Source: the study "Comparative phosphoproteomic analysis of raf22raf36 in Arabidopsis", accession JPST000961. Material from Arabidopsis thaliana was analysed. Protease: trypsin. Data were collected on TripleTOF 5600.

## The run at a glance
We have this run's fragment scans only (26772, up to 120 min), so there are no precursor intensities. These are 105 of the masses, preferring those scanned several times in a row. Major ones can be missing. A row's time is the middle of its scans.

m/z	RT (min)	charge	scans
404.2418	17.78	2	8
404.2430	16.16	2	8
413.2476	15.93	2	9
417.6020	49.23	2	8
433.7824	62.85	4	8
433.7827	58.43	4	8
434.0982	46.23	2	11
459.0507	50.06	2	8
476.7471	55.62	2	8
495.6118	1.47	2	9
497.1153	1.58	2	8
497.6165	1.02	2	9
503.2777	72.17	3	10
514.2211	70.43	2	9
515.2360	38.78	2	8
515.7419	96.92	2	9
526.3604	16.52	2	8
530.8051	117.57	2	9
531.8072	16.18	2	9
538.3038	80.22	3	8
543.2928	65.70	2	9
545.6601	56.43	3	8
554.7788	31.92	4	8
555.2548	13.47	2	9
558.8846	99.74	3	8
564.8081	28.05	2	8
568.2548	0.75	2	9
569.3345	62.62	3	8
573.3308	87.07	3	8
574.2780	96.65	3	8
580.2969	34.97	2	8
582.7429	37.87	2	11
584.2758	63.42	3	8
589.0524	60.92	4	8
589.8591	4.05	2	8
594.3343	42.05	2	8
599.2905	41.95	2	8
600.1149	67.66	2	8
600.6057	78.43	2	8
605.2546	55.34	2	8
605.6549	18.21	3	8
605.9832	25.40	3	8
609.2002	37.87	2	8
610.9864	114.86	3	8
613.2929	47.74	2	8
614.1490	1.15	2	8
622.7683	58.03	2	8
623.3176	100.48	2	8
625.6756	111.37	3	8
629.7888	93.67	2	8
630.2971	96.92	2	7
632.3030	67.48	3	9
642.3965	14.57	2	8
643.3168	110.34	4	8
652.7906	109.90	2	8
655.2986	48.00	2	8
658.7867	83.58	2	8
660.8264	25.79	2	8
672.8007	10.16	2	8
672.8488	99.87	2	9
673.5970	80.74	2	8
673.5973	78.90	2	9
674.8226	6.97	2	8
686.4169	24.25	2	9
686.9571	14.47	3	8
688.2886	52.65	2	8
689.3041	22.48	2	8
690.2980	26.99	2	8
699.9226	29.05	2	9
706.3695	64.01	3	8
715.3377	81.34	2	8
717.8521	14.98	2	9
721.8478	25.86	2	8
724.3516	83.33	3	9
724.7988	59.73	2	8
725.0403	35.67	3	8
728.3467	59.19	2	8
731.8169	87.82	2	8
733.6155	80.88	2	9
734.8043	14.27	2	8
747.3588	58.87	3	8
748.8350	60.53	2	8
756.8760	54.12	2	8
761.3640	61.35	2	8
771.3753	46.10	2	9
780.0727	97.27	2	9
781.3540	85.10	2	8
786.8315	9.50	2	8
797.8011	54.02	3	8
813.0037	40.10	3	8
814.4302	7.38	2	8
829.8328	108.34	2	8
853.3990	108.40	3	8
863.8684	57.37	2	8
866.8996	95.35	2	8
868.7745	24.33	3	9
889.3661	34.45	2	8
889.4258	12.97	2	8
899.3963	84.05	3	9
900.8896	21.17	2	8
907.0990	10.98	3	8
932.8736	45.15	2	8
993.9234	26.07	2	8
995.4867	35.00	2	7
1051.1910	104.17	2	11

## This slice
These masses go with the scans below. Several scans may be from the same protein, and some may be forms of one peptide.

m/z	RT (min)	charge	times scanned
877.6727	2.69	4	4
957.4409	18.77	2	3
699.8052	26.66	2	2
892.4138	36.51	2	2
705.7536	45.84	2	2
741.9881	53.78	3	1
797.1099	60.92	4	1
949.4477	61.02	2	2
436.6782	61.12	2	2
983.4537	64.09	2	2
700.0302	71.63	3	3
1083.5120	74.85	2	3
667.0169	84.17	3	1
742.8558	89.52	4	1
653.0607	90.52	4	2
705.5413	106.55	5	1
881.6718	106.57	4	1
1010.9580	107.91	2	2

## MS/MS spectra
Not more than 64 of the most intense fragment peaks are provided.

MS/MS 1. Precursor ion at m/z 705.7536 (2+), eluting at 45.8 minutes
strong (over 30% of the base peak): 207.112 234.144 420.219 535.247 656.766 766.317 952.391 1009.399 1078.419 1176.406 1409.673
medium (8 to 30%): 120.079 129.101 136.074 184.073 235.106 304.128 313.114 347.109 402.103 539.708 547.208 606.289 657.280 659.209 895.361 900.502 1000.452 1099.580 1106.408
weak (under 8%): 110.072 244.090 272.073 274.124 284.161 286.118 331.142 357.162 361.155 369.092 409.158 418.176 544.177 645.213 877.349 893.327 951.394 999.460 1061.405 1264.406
Fragment ions: y2 +SK = 234.144 | y3 +W = 420.219 | y4 +D = 535.247 | y5 +A = 606.289 | y6 +C(+57.02) = 766.317 | y7 +E = 895.361 | y8 +G = 952.391 | y9 +G = 1009.399 | y10 +S(+79.97) = 1176.406 | b2 +SF = 235.106 | b3 +S(+79.97) = 402.103 | b11 = 1264.406 | y1-H2O = 129.101 | y7-H2O = 877.349 | y10-H3PO4 = 1078.419 | y10-H3PO4++ = 539.708 | b3-H3PO4 = 304.128 | b4-H3PO4 = 361.155 | b5-H3PO4 = 418.176 | b6-H3PO4 = 547.208 | b9-H3PO4 = 893.327 | a2 = 207.112 | prec-H3PO4++ = 656.766 | internal GGE = 244.090 | Imm-F = 120.079
Proposed sequence: SFS(+79.97)GGEC(+57.02)ADWSK
ID confidence: high, 99%
Runners-up: none
Protein: bZIP transcription factor 29 (BZIP29, Q8H1F0)

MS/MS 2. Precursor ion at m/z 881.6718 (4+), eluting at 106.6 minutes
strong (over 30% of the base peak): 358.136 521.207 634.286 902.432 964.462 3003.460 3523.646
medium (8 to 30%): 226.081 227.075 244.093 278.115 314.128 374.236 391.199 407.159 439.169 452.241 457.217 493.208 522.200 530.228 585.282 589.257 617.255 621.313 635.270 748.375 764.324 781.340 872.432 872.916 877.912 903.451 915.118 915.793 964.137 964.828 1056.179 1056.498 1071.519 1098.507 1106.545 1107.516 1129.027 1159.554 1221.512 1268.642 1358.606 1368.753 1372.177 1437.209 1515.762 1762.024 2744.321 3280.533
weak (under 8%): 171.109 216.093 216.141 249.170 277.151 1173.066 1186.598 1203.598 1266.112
Fragment ions: y4 = 374.236 | y12 = 1358.606 | y16++ = 872.916 | y23++ = 1266.112 | y25++ +PD = 1372.177 | y25+++ = 915.118 | y26+++ +F = 964.137 | y27 +L = 3003.460 | y28+++ +Y = 1056.179 | y29 +N = 3280.533 | b2 +NE = 244.093 | b3 +N = 358.136 | b4 +Y = 521.207 | b5 +L = 634.286 | b6 +F = 781.340 | y8-H2O = 902.432 | b2-H2O = 226.081 | b5-NH3 = 617.255 | b6-NH3 = 764.324 | a4 = 493.208 | prec = 3523.646 | internal NYL = 391.199 | internal ENY = 407.159
Proposed sequence: NENYLFPDTIGHHIQSVTVHDGEW(+15.99)DTQGGIK
ID confidence: very low, 35%
Runners-up: other - medium, 65%
Protein: hypothetical protein (AT9943_LOCUS12109, A0A7G2EQP0), if the peptide is right

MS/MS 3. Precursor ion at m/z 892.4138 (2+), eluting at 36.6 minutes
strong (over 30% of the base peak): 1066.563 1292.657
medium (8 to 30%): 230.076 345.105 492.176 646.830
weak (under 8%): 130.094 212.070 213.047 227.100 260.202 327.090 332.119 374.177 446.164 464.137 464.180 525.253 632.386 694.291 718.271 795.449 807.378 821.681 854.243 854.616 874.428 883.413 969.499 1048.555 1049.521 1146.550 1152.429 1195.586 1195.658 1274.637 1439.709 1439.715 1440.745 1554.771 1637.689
Fragment ions: y2 +LK = 260.202 | y5 +MQL = 632.386 | y6 +Y = 795.449 | y8 +SS = 969.499 | y9 +P = 1066.563 | y10 +E = 1195.586 | y11 +P = 1292.657 | y11++ = 646.830 | y12 +F = 1439.715 | y13 +D = 1554.771 | b2 +ND = 230.076 | b3 +D = 345.105 | b4 +F = 492.176 | b6 +PE = 718.271 | b10 = 1152.429 | b14 = 1637.689 | y9-H2O = 1048.555 | y9-NH3 = 1049.521 | y11-H2O = 1274.637 | b2-H2O = 212.070 | b2-NH3 = 213.047 | b3-H2O = 327.090 | a4 = 464.180 | prec-H2O++ = 883.413 | internal PSSYMQ = 694.291
Proposed sequence: NDDFPEPSSYMQLLK
ID confidence: high, 99%
Runners-up: none
Protein: hypothetical protein (AT9943_LOCUS12109, A0A7G2EQP0)

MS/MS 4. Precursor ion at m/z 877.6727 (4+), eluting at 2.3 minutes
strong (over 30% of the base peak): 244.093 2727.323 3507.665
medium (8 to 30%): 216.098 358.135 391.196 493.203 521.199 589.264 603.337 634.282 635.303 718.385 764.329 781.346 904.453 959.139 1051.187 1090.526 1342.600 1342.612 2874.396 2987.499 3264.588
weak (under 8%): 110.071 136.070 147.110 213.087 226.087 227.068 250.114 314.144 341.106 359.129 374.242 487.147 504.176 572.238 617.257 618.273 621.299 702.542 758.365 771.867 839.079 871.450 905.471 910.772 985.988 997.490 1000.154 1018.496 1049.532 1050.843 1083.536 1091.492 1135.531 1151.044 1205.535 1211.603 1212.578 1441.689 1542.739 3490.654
Fragment ions: y4 = 374.242 | y6 +TQ = 603.337 | y7 +D = 718.385 | y8 +W = 904.453 | y10 +GE = 1090.526 | y11 +D = 1205.535 | y12 +H = 1342.600 | y13 +V = 1441.689 | y14 +T = 1542.739 | y14++ = 771.867 | y21++ = 1151.044 | y23+++ +TI = 839.079 | y25 +PD = 2727.323 | y26 +F = 2874.396 | y27 +L = 2987.499 | y28+++ +Y = 1050.843 | y29 +N = 3264.588 | b2 +NE = 244.093 | b3 +N = 358.135 | b4 +Y = 521.199 | b5 +L = 634.282 | b6 +F = 781.346 | b19++ = 1083.536 | b2-H2O = 226.087 | b2-NH3 = 227.068 | b3-NH3 = 341.106 | b4-NH3 = 504.176 | b5-NH3 = 617.257 | b6-NH3 = 764.329 | a2 = 216.098 | a4 = 493.203 | prec = 3507.665 | internal PD = 213.087 | internal NYL = 391.196 | internal PDTIGH = 621.299 | Imm-H = 110.071
Proposed sequence: NENYLFPDTIGHHIQSVTVHDGEWDTQGGIK
ID confidence: high, 99%
Runners-up: none
Protein: hypothetical protein (AT9943_LOCUS12109, A0A7G2EQP0)

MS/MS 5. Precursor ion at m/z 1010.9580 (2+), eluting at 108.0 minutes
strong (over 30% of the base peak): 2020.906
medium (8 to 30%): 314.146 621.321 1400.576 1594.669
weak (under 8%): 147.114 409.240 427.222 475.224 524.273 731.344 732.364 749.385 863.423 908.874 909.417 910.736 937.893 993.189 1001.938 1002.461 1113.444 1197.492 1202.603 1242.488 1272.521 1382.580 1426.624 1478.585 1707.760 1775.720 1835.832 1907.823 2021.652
Fragment ions: y1 +K = 147.114 | y3 +YV = 409.240 | y11 = 1382.580 | y13 +PD = 1594.669 | y14 +I = 1707.760 | b4 = 427.222 | b5 +P = 524.273 | b15 = 1775.720 | prec-H2O++ = 1001.938
Proposed sequence: ESPIPDASELFT(+79.97)NMYVK
ID confidence: low, 50%
Runners-up: ESPIPDAS(+79.97)ELFTNMYVK - very low, 30%; ESPIPDASELFTNMY(+79.97)VK - very low, 5%
Same sequence; the site is what is uncertain.
Protein: Pyruvate dehydrogenase E1 component subunit alpha-2, mitochondrial (IAR4, Q8H1Y0)

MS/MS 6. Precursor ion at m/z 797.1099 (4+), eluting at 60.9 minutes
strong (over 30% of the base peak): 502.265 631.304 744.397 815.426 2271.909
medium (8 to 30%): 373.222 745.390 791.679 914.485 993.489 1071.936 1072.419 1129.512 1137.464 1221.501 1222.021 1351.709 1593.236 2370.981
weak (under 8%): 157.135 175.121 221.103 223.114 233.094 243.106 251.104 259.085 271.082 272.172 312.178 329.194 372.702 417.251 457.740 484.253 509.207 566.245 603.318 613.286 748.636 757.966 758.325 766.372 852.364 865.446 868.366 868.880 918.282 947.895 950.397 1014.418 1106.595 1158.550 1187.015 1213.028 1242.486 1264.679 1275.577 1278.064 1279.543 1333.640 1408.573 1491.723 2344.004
Fragment ions: y1 +R = 175.121 | y2 +P = 272.172 | y3 +T = 373.222 | y4 +E = 502.265 | y5 +E = 631.304 | y6 +I = 744.397 | y6++ = 372.702 | y7 +A = 815.426 | y8 +V = 914.485 | y10 +DE = 1158.550 | b2 +YS = 251.104 | b9 = 1129.512 | b14++ = 868.366 | b16++ +YE = 1014.418 | b17++ +D = 1071.936 | b18 +E = 2271.909 | b18+++ = 757.966 | b19 +V = 2370.981 | b20++ +A = 1221.501 | b21++ +I = 1278.064 | b21+++ = 852.364 | y4-H2O = 484.253 | y5-H2O = 613.286 | b2-H2O = 233.094
Proposed sequence: YSLQEDQHQPQHEDYEDEVAIEETPR
ID confidence: fairly high, 90%
Runners-up: none
Protein: Uncharacterized protein (AN1_LOCUS24596, A0A5S9YAR6)

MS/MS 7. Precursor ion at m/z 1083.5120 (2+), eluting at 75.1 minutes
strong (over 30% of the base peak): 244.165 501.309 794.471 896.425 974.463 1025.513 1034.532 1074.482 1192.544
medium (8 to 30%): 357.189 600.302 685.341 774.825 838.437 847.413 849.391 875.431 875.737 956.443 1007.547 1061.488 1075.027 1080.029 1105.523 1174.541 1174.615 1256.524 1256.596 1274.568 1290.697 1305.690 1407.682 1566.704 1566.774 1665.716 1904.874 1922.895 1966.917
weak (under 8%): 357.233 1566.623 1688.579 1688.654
Fragment ions: y2 +PK = 244.165 | y5 +GSL = 501.309 | y8 +PPV = 794.471 | y11 +GSS(+79.97) = 1105.523 | y12 +S = 1192.544 | y15 +C(+57.02)TL = 1566.704 | y17++ +PQ = 896.425 | b6 = 600.302 | b9 +C(+57.02)TL = 974.463 | b10 +S = 1061.488 | b15 = 1566.623 | b16 +V = 1665.716 | y11-H3PO4 = 1007.547 | y12-H2O = 1174.541 | b9-H2O = 956.443 | b13-H3PO4 = 1274.568 | b19-H2O = 1904.874 | prec-H3PO4++ = 1034.532
Proposed sequence: LSSSPQC(+57.02)TLSGSS(+79.97)PPVGSLPK
ID confidence: medium, 75%
Runners-up: LSSSPQC(+57.02)TLSGS(+79.97)SPPVGSLPK - very low, 15%
Same sequence; the site is what is uncertain.
Protein: La-related protein 1A (LARP1A, Q940X9)

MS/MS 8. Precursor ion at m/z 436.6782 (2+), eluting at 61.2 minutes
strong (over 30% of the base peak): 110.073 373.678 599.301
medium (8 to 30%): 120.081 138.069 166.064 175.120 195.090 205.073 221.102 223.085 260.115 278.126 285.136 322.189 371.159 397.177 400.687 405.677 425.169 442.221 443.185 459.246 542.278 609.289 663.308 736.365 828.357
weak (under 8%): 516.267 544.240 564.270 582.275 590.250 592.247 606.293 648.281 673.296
Fragment ions: none made
Proposed sequence: not identified

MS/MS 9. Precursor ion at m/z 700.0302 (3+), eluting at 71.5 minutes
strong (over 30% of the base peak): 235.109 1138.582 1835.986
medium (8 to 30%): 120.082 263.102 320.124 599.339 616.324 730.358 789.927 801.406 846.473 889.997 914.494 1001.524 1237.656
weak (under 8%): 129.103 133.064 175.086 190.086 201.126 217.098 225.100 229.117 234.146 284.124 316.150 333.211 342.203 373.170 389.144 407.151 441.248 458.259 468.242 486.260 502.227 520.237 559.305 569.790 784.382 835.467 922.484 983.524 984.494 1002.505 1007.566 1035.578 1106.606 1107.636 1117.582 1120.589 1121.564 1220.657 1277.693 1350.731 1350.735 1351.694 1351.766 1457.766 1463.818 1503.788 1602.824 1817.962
Fragment ions: y2 +SK = 234.146 | y3 +V = 333.211 | y5 +PE = 559.305 | y6 +G = 616.324 | y8 +AN = 801.406 | y9 +L = 914.494 | y10 +S = 1001.524 | y11 +H = 1138.582 | y11++ = 569.790 | y12 +V = 1237.656 | y13 +L = 1350.735 | y14 +I = 1463.818 | y15++ +D = 789.927 | y16++ +I = 846.473 | y17++ +S = 889.997 | y18 +G = 1835.986 | b2 +DF = 263.102 | b3 +G = 320.124 | b4 +S = 407.151 | b5 +I = 520.237 | y1-H2O = 129.103 | y8-NH3 = 784.382 | y10-H2O = 983.524 | y10-NH3 = 984.494 | y11-H2O = 1120.589 | y11-NH3 = 1121.564 | y18-H2O = 1817.962 | b4-H2O = 389.144 | b5-H2O = 502.227 | a2 = 235.109 | internal ID = 229.117 | internal GPE = 284.124 | internal SID = 316.150 | internal IDI = 342.203 | internal GSID = 373.170 | Imm-F = 120.082
Proposed sequence: DFGSIDILVHSLANGPEVSK
ID confidence: high, 99%
Runners-up: none
Protein: Enoyl-[acyl-carrier-protein] reductase [NADH], chloroplastic (MOD1, Q9SLA8)

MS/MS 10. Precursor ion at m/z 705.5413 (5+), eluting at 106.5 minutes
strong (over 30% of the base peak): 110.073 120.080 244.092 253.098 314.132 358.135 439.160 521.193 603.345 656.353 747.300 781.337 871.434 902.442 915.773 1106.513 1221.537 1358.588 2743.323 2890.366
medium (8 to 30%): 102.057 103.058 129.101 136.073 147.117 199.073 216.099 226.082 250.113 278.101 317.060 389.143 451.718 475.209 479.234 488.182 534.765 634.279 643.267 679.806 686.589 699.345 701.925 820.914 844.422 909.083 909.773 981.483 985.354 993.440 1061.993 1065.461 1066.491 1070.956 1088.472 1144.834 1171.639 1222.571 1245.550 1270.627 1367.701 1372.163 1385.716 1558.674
Fragment ions: y6 = 603.345 | y10 = 1106.513 | y11 +D = 1221.537 | y12 +H = 1358.588 | y12++ = 679.806 | y19++ = 1061.993 | y23+++ = 844.422 | y25 +PD = 2743.323 | y25++ = 1372.163 | y26 +F = 2890.366 | b2 +NE = 244.092 | b3 +N = 358.135 | b4 +Y = 521.193 | b5 +L = 634.279 | b6 +F = 781.337 | b8 +PD = 993.440 | y1-H2O = 129.101 | y8-H2O = 902.442 | y8-H2O++ = 451.718 | b2-H2O = 226.082 | a2 = 216.099 | prec-H2O^5 = 701.925 | internal PDT = 314.132 | internal GEW(+15.99) = 389.143 | Imm-H = 110.073 | Imm-F = 120.080 | Imm-Y = 136.073
Proposed sequence: NENYLFPDTIGHHIQSVTVHDGEW(+15.99)DTQGGIK
ID confidence: very low, 35%
Runners-up: other - medium, 65%
Protein: hypothetical protein (AT9943_LOCUS12109, A0A7G2EQP0), if the peptide is right

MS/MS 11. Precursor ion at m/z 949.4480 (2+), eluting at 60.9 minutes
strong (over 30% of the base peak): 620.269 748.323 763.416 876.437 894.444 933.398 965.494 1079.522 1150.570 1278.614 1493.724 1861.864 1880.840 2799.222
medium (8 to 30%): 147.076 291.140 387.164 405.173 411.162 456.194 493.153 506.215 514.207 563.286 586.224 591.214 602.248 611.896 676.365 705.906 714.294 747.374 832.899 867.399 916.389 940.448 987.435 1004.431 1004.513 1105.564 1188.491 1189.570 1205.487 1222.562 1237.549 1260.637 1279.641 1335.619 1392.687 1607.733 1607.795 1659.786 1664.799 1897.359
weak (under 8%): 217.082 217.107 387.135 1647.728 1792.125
Fragment ions: y1 +Q = 147.076 | y4 +NGS = 405.173 | y5 +T = 506.215 | y6 +N = 620.269 | y8 +GA = 748.323 | y10 +NA = 933.398 | y11 +A = 1004.431 | y14 +LSM = 1335.619 | y18 = 1659.786 | b6 = 563.286 | b7 +L = 676.365 | b8 +S = 763.416 | b9 +M = 894.444 | b10 +A = 965.494 | b11 +N = 1079.522 | b12 +A = 1150.570 | b14 +GA = 1278.614 | b15 +N = 1392.687 | b16 +T = 1493.724 | b16++ = 747.374 | b17 +N = 1607.733 | b18 +G = 1664.799 | b18++ = 832.899 | y2-NH3 = 217.082 | y4-H2O = 387.164 | y6-H2O = 602.248 | y10-NH3 = 916.389 | y13-NH3 = 1205.487 | b9-H2O = 876.437 | b13-H2O = 1189.570 | b14-H2O = 1260.637 | b18-NH3 = 1647.728 | b19-H2O++ = 867.399 | prec-H2O++ = 940.448
Proposed sequence: HTGPGILSMANAGANTNGSQ
ID confidence: high, 99%
Runners-up: none
Protein: Peptidyl-prolyl cis-trans isomerase CYP19-1 (CYP19-1, Q38900) (or a close relative)

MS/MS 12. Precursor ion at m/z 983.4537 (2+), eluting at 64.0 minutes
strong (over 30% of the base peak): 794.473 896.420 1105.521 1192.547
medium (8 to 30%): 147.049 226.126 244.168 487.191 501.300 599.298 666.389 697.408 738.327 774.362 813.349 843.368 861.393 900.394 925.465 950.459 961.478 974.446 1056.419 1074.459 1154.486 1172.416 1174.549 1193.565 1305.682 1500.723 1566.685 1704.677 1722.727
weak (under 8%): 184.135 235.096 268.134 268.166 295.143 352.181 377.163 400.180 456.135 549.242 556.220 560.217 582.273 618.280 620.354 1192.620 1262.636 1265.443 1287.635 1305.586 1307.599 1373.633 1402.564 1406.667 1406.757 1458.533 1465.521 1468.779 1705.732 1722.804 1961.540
Fragment ions: y2 +PK = 244.168 | y5 +GSL = 501.300 | y7 +PV = 697.408 | y8 +P = 794.473 | y9 +S(+79.97) = 961.478 | y11 +GS = 1105.521 | y12 +S = 1192.547 | y14 +TL = 1406.667 | y15 +C(+57.02) = 1566.685 | y17++ +PQ = 896.420 | b4 = 400.180 | b5 +C(+57.02) = 560.217 | b8 +TLS = 861.393 | b11 +GSS(+79.97) = 1172.416 | b17 = 1722.727 | y12-H2O = 1174.549 | y13-H2O = 1287.635 | b8-H2O = 843.368 | b9-H2O = 900.394 | b11-H3PO4 = 1074.459 | b17-NH3 = 1705.732 | prec-H2O++ = 974.446 | internal PQC(+57.02)T = 487.191
Proposed sequence: SSPQC(+57.02)TLSGSS(+79.97)PPVGSLPK
ID confidence: fairly high, 90%
Runners-up: SSPQC(+57.02)TLSGS(+79.97)SPPVGSLPK - very low, 5%
Same sequence; the site is what is uncertain.
Protein: La-related protein 1A (LARP1A, Q940X9)

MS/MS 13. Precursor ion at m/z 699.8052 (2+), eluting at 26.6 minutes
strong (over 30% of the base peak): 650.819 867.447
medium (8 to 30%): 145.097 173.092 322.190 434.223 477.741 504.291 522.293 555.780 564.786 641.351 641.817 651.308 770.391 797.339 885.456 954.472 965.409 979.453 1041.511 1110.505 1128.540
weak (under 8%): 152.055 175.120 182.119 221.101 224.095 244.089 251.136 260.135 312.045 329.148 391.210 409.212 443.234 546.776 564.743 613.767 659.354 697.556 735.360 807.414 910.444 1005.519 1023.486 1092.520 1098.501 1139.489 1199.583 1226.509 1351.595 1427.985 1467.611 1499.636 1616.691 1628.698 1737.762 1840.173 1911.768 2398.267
Fragment ions: y1 +R = 175.120 | y2 +F = 322.190 | y7 = 965.409 | y9 +SS = 1139.489 | y10 +S = 1226.509 | y10++ = 613.767 | b2 +TA = 173.092 | b8 = 797.339 | b9 +L = 910.444 | y3-H3PO4 = 391.210 | y4-H3PO4 = 504.291 | y5-H3PO4 = 641.351 | y6-H3PO4 = 770.391 | y7-H3PO4 = 867.447 | y7-H3PO4++ = 434.223 | y8-H3PO4 = 954.472 | y8-H3PO4++ = 477.741 | y9-H3PO4 = 1041.511 | y10-H3PO4 = 1128.540 | y10-H3PO4++ = 564.786 | y11-H3PO4 = 1199.583 | b4-H2O = 329.148 | b10-H3PO4 = 979.453 | a2 = 145.097 | prec-H3PO4++ = 650.819
Proposed sequence: TASSSPEHLS(+79.97)FR
ID confidence: high, 99%
Runners-up: none
Protein: Uncharacterized protein F14P22.230 (F14P22.230, Q9M2F3)

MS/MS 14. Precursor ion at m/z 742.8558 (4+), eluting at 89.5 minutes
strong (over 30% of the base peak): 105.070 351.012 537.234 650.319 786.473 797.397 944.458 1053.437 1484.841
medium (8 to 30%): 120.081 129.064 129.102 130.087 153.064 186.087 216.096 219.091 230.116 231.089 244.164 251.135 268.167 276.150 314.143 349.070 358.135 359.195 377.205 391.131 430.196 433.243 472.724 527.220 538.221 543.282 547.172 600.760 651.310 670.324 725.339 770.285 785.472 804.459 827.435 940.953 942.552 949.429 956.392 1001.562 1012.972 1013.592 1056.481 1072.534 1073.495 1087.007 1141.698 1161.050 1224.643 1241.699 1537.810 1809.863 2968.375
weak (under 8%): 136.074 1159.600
Fragment ions: y2 +EK = 276.150 | y3 +T = 377.205 | y4 +C(+57.02) = 537.234 | y5 +I = 650.319 | y6 +F = 797.397 | y7 +F = 944.458 | y7++ = 472.724 | y8 +Q = 1072.534 | b8 = 804.459 | b19 = 1809.863 | b21++ +SQ = 1012.972 | y1-H2O = 129.102 | y1-NH3 = 130.087 | y3-H2O = 359.195 | b8-H2O = 786.473 | internal PGI = 268.167 | internal C(+57.02)TE = 391.131 | Imm-F = 120.081
Proposed sequence: KHTGPGILSM(+15.99)ANAGANTN(+0.98)GSQFFIC(+57.02)TEK
ID confidence: low, 40%
Runners-up: KHTGPGILSM(+15.99)ANAGANTNGSQ(+0.98)FFIC(+57.02)TEK - very low, 25%; KHTGPGILSM(+15.99)ANAGAN(+0.98)TNGSQFFIC(+57.02)TEK - very low, 10%; KHTGPGILSM(+15.99)AN(+0.98)AGANTNGSQFFIC(+57.02)TEK - very low, 10%; other - very low, 15%
Same sequence; the site is what is uncertain.
Protein: Peptidyl-prolyl cis-trans isomerase CYP19-1 (CYP19-1, Q38900)

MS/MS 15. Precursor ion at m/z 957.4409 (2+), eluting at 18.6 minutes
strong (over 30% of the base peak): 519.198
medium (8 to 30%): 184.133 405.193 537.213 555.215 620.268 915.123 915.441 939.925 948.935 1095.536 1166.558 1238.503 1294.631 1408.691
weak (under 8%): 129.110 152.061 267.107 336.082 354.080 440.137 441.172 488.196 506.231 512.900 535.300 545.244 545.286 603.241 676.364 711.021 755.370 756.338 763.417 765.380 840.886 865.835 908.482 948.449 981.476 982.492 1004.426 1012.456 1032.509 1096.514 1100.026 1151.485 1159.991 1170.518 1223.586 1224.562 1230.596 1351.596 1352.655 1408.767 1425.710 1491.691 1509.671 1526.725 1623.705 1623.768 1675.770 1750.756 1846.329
Relative to scan 11, the neutral mass is about 15.99 Da heavier. Recurring here: that scan's b8, y6 and y11. Moved by the same mass, divided by the ion's charge: that scan's b10 to 981.476, b12 to 1166.558, b15 to 1408.691, b16++ to 755.370, b18++ to 840.886.
Fragment ions: y5 = 506.231 | y6 +N = 620.268 | y11 = 1004.426 | y12 +M(+15.99) = 1151.485 | y13 +S = 1238.503 | y14 +L = 1351.596 | y18 = 1675.770 | b8 = 763.417 | b10 +M(+15.99)A = 981.476 | b11 +N = 1095.536 | b12 +A = 1166.558 | b13 +G = 1223.586 | b14 +A = 1294.631 | b15 +N = 1408.691 | b16++ +T = 755.370 | b17 +N = 1623.768 | b18++ +G = 840.886 | y6-NH3 = 603.241 | b6-H2O = 545.286 | b16-H2O = 1491.691 | b19-NH3 = 1750.756 | prec-H2O++ = 948.449 | prec-NH3++ = 948.935
Proposed sequence: HTGPGILSM(+15.99)ANAGANTNGSQ
ID confidence: high, 99%
Runners-up: none
Protein: Peptidyl-prolyl cis-trans isomerase CYP19-1 (CYP19-1, Q38900) (or a close relative)

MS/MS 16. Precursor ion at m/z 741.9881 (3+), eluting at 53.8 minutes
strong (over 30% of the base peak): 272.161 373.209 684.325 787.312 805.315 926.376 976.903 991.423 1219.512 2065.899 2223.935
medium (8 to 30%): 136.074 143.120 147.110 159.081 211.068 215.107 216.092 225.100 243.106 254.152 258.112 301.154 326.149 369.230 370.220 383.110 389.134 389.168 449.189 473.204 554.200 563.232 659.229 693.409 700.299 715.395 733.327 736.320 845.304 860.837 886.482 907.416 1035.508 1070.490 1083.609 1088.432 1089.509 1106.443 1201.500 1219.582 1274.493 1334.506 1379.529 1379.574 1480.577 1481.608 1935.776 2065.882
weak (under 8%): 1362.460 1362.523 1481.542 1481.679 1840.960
Fragment ions: y1 +K = 147.110 | y5 = 563.232 | y6 +H = 700.299 | y7 +S = 787.312 | y9 +GF = 991.423 | y10 +D = 1106.443 | y11 +L = 1219.512 | y12 +C(+57.02) = 1379.574 | y13 +T = 1480.577 | y14++ +E = 805.315 | y16++ +NQ = 926.376 | y17++ +T = 976.903 | y18 +I = 2065.882 | b3 +SAI = 272.161 | b4 +T = 373.209 | y4-NH3++ = 216.092 | y10-H2O = 1088.432 | y11-H2O = 1201.500 | y12-NH3 = 1362.523 | y15-NH3++ = 860.837 | y17-NH3 = 1935.776 | b3-H2O = 254.152 | prec-NH3+++ = 736.320 | internal SH = 225.100 | internal TNQE = 473.204
Proposed sequence: SAITNQETC(+57.02)LDGFSHDDADK
ID confidence: high, 99%
Runners-up: none
Protein: Pectinesterase/pectinesterase inhibitor 3 (PME3, O49006)

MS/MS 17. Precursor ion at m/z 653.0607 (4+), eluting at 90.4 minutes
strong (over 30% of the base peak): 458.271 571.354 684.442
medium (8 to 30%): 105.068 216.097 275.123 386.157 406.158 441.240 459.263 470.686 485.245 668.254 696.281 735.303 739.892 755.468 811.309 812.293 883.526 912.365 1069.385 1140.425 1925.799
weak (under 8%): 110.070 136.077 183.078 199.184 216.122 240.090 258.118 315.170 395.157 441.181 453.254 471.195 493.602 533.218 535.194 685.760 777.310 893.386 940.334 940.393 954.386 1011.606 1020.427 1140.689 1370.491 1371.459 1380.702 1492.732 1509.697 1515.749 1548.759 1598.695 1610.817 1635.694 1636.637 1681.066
Fragment ions: y4 = 458.271 | y5 +L = 571.354 | y6 +L = 684.442 | y7 +A = 755.468 | y8 +Q = 883.526 | y9 +Q = 1011.606 | b2 +HH = 275.123 | b4 +EE = 533.218 | b5 +Y = 696.281 | b6 +D = 811.309 | b6++ = 406.158 | b7 +E = 940.334 | b8 +E = 1069.385 | b8++ = 535.194 | b9 +A = 1140.425 | b11 +TE = 1370.491 | b11++ = 685.760 | b12++ +V = 735.303 | b16 = 1925.799 | y4-NH3 = 441.240 | b3-H2O = 386.157 | b16-H2O++ = 954.386 | Imm-H = 110.070 | Imm-Y = 136.077
Proposed sequence: HHEEYDEEATEVEQQALLPSVR
ID confidence: high, 99%
Runners-up: none
Protein: Putative transcription elongation factor SPT5 homolog 1 (At4g08350, Q9STN3)

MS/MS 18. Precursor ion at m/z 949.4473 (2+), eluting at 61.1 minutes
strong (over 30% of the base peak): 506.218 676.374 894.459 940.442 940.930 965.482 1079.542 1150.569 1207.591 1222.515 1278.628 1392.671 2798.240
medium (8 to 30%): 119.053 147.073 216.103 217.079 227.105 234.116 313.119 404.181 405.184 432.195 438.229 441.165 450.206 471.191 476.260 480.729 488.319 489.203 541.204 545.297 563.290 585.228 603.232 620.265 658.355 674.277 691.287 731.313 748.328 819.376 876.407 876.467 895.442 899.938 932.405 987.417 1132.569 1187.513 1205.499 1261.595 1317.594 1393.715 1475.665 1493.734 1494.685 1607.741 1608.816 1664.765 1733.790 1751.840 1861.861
Same precursor as scan 11 and at about the same time. The peaks in common include that scan's b14, b15, b16, b17, b18, y5, y6 and y8.
Fragment ions: y5 = 506.218 | y6 +N = 620.265 | y7 +A = 691.287 | y8 +G = 748.328 | y13 = 1222.515 | b5 = 450.206 | b6 +I = 563.290 | b7 +L = 676.374 | b9 +SM = 894.459 | b10 +A = 965.482 | b11 +N = 1079.542 | b12 +A = 1150.569 | b13 +G = 1207.591 | b14 +A = 1278.628 | b15 +N = 1392.671 | b16 +T = 1493.734 | b17 +N = 1607.741 | b18 +G = 1664.765 | b19 +S = 1751.840 | b19++ = 876.407 | y2-NH3 = 217.079 | y5-NH3 = 489.203 | y6-NH3 = 603.232 | y7-NH3 = 674.277 | y11-NH3 = 987.417 | y13-NH3 = 1205.499 | y14-H2O = 1317.594 | b5-H2O = 432.195 | b7-H2O = 658.355 | b12-H2O = 1132.569 | b14-NH3 = 1261.595 | b19-H2O = 1733.790 | prec-H2O++ = 940.442 | prec-NH3++ = 940.930
Proposed sequence: HTGPGILSMANAGANTNGSQ
ID confidence: high, 99%
Runners-up: none
Protein: Peptidyl-prolyl cis-trans isomerase CYP19-1 (CYP19-1, Q38900) (or a close relative)

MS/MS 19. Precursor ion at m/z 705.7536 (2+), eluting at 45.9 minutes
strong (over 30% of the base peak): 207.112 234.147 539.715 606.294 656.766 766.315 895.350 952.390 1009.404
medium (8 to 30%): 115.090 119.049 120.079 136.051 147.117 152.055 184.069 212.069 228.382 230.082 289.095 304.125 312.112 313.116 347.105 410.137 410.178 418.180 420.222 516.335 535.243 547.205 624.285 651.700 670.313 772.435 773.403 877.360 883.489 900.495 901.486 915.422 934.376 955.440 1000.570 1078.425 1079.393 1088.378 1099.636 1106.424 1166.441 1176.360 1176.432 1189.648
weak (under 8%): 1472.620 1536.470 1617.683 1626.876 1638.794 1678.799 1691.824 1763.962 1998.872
Same precursor as scan 1 and at about the same time. Recurring here: that scan's y2, y3, y4, y5, y6, y7, y8 and y9.
Fragment ions: y2 +SK = 234.147 | y3 +W = 420.222 | y4 +D = 535.243 | y5 +A = 606.294 | y6 +C(+57.02) = 766.315 | y7 +E = 895.350 | y8 +G = 952.390 | y9 +G = 1009.404 | y7-H2O = 877.360 | y8-H2O = 934.376 | y10-H3PO4 = 1078.425 | y10-H3PO4++ = 539.715 | b3-H3PO4 = 304.125 | b5-H3PO4 = 418.180 | b6-H3PO4 = 547.205 | b10-H3PO4 = 1079.393 | b11-H3PO4 = 1166.441 | a2 = 207.112 | prec-H3PO4++ = 656.766 | Imm-F = 120.079
Proposed sequence: SFS(+79.97)GGEC(+57.02)ADWSK
ID confidence: fairly high, 95%
Runners-up: none
Protein: bZIP transcription factor 29 (BZIP29, Q8H1F0)

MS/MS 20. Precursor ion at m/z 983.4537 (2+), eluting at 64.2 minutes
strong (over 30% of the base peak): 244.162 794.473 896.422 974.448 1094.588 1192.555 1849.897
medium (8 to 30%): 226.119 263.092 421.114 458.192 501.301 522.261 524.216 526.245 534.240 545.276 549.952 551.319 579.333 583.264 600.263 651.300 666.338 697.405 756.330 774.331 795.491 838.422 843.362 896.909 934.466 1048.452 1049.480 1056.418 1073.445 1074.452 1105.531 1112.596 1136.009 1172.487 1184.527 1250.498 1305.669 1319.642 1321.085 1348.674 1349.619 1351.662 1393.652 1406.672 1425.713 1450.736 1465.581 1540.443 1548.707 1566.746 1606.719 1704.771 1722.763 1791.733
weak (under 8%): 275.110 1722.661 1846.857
The same precursor as scan 12 and at about the same time. Shared peaks include scan 12's b17, y2, y5, y8, y11, y12, y14 and y17++.
Fragment ions: y2 +PK = 244.162 | y5 +GSL = 501.301 | y8 +PPV = 794.473 | y11 +GSS(+79.97) = 1105.531 | y12 +S = 1192.555 | y13 +L = 1305.669 | y14 +T = 1406.672 | y15 +C(+57.02) = 1566.746 | y17++ +PQ = 896.422 | b7 = 774.331 | b14 = 1465.581 | b17 +GSL = 1722.763 | y12-H3PO4 = 1094.588 | y15-H2O = 1548.707 | b7-H2O = 756.330 | b8-H2O = 843.362 | b11-H3PO4 = 1074.452 | prec-H3PO4++ = 934.466 | prec-H2O++ = 974.448 | internal PQ = 226.119 | internal PPVGSL = 551.319
Proposed sequence: SSPQC(+57.02)TLSGSS(+79.97)PPVGSLPK
ID confidence: medium, 75%
Runners-up: SSPQC(+57.02)TLSGS(+79.97)SPPVGSLPK - very low, 20%
Same sequence; the site is what is uncertain.
Protein: La-related protein 1A (LARP1A, Q940X9)

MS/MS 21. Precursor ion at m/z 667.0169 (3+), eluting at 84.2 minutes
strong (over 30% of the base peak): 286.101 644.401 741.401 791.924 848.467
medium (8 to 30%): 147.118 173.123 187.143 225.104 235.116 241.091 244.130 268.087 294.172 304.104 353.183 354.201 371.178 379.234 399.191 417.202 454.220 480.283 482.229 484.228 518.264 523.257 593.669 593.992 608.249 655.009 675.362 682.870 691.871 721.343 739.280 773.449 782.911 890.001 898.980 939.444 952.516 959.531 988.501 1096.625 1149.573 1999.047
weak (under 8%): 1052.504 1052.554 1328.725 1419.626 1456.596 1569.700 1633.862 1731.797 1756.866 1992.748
Fragment ions: y6 = 644.401 | y9 +SLD = 959.531 | y9++ = 480.283 | y13++ = 691.871 | y14++ +V = 741.401 | y15++ +T = 791.924 | y16++ +I = 848.467 | y17++ +T = 898.980 | b4 = 417.202 | y13-H2O++ = 682.870 | y15-H2O++ = 782.911 | y17-H2O++ = 890.001 | b3-H2O = 286.101 | b4-H2O = 399.191
Proposed sequence: DSTITVGTQHSLDPLTSVK
ID confidence: fairly high, 90%
Runners-up: none
Protein: Mitochondrial outer membrane protein porin 1 (VDAC1, Q9SRH5)

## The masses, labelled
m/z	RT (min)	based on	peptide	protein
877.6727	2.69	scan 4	NENYLFPDTIGHHIQSVTVHDGEWDTQGGIK	hypothetical protein (A0A7G2EQP0)
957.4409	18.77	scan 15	HTGPGILSM(+15.99)ANAGANTNGSQ	CYP19-1 (or a close relative)
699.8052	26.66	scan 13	TASSSPEHLS(+79.97)FR	F14P22.230
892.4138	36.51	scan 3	NDDFPEPSSYMQLLK	hypothetical protein (A0A7G2EQP0)
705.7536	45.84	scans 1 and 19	SFS(+79.97)GGEC(+57.02)ADWSK	BZIP29
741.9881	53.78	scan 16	SAITNQETC(+57.02)LDGFSHDDADK	PME3
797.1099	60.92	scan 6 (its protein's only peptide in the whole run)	YSLQEDQHQPQHEDYEDEVAIEETPR	Uncharacterized protein (A0A5S9YAR6) (rests on one peptide)
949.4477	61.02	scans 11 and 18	HTGPGILSMANAGANTNGSQ	CYP19-1 (or a close relative)
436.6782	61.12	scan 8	unassigned	-
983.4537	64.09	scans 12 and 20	SSPQC(+57.02)TLSGSS(+79.97)PPVGSLPK (site uncertain)	LARP1A
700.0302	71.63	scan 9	DFGSIDILVHSLANGPEVSK	MOD1
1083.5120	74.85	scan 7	LSSSPQC(+57.02)TLSGSS(+79.97)PPVGSLPK (site uncertain)	LARP1A
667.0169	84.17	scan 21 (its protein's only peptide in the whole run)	DSTITVGTQHSLDPLTSVK	VDAC1 (rests on one peptide)
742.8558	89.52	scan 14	KHTGPGILSM(+15.99)ANAGANTN(+0.98)GSQFFIC(+57.02)TEK (site uncertain)	CYP19-1
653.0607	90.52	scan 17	HHEEYDEEATEVEQQALLPSVR	At4g08350
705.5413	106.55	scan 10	NENYLFPDTIGHHIQSVTVHDGEW(+15.99)DTQGGIK (only a guess)	hypothetical protein (A0A7G2EQP0), if the peptide is right
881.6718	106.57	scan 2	NENYLFPDTIGHHIQSVTVHDGEW(+15.99)DTQGGIK (only a guess)	hypothetical protein (A0A7G2EQP0), if the peptide is right
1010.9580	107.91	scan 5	ESPIPDASELFT(+79.97)NMYVK (site uncertain)	IAR4

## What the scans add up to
- Scans 3 and 4: 2 peptides of hypothetical protein (AT9943_LOCUS12109, A0A7G2EQP0). These scans cover residues 26-56 and 125-139 of its 226 residues. Scans 2 and 10 may belong here too.
- Scans 7, 12 and 20: 2 peptides of La-related protein 1A (LARP1A, Q940X9). These scans cover residues 632-652 of its 826 residues.
- Scans 11, 14, 15 and 18: 2 peptides of Peptidyl-prolyl cis-trans isomerase CYP19-1 (CYP19-1, Q38900). These scans cover residues 99-126 of its 173 residues. 1 of the peptides could also come from a close relative.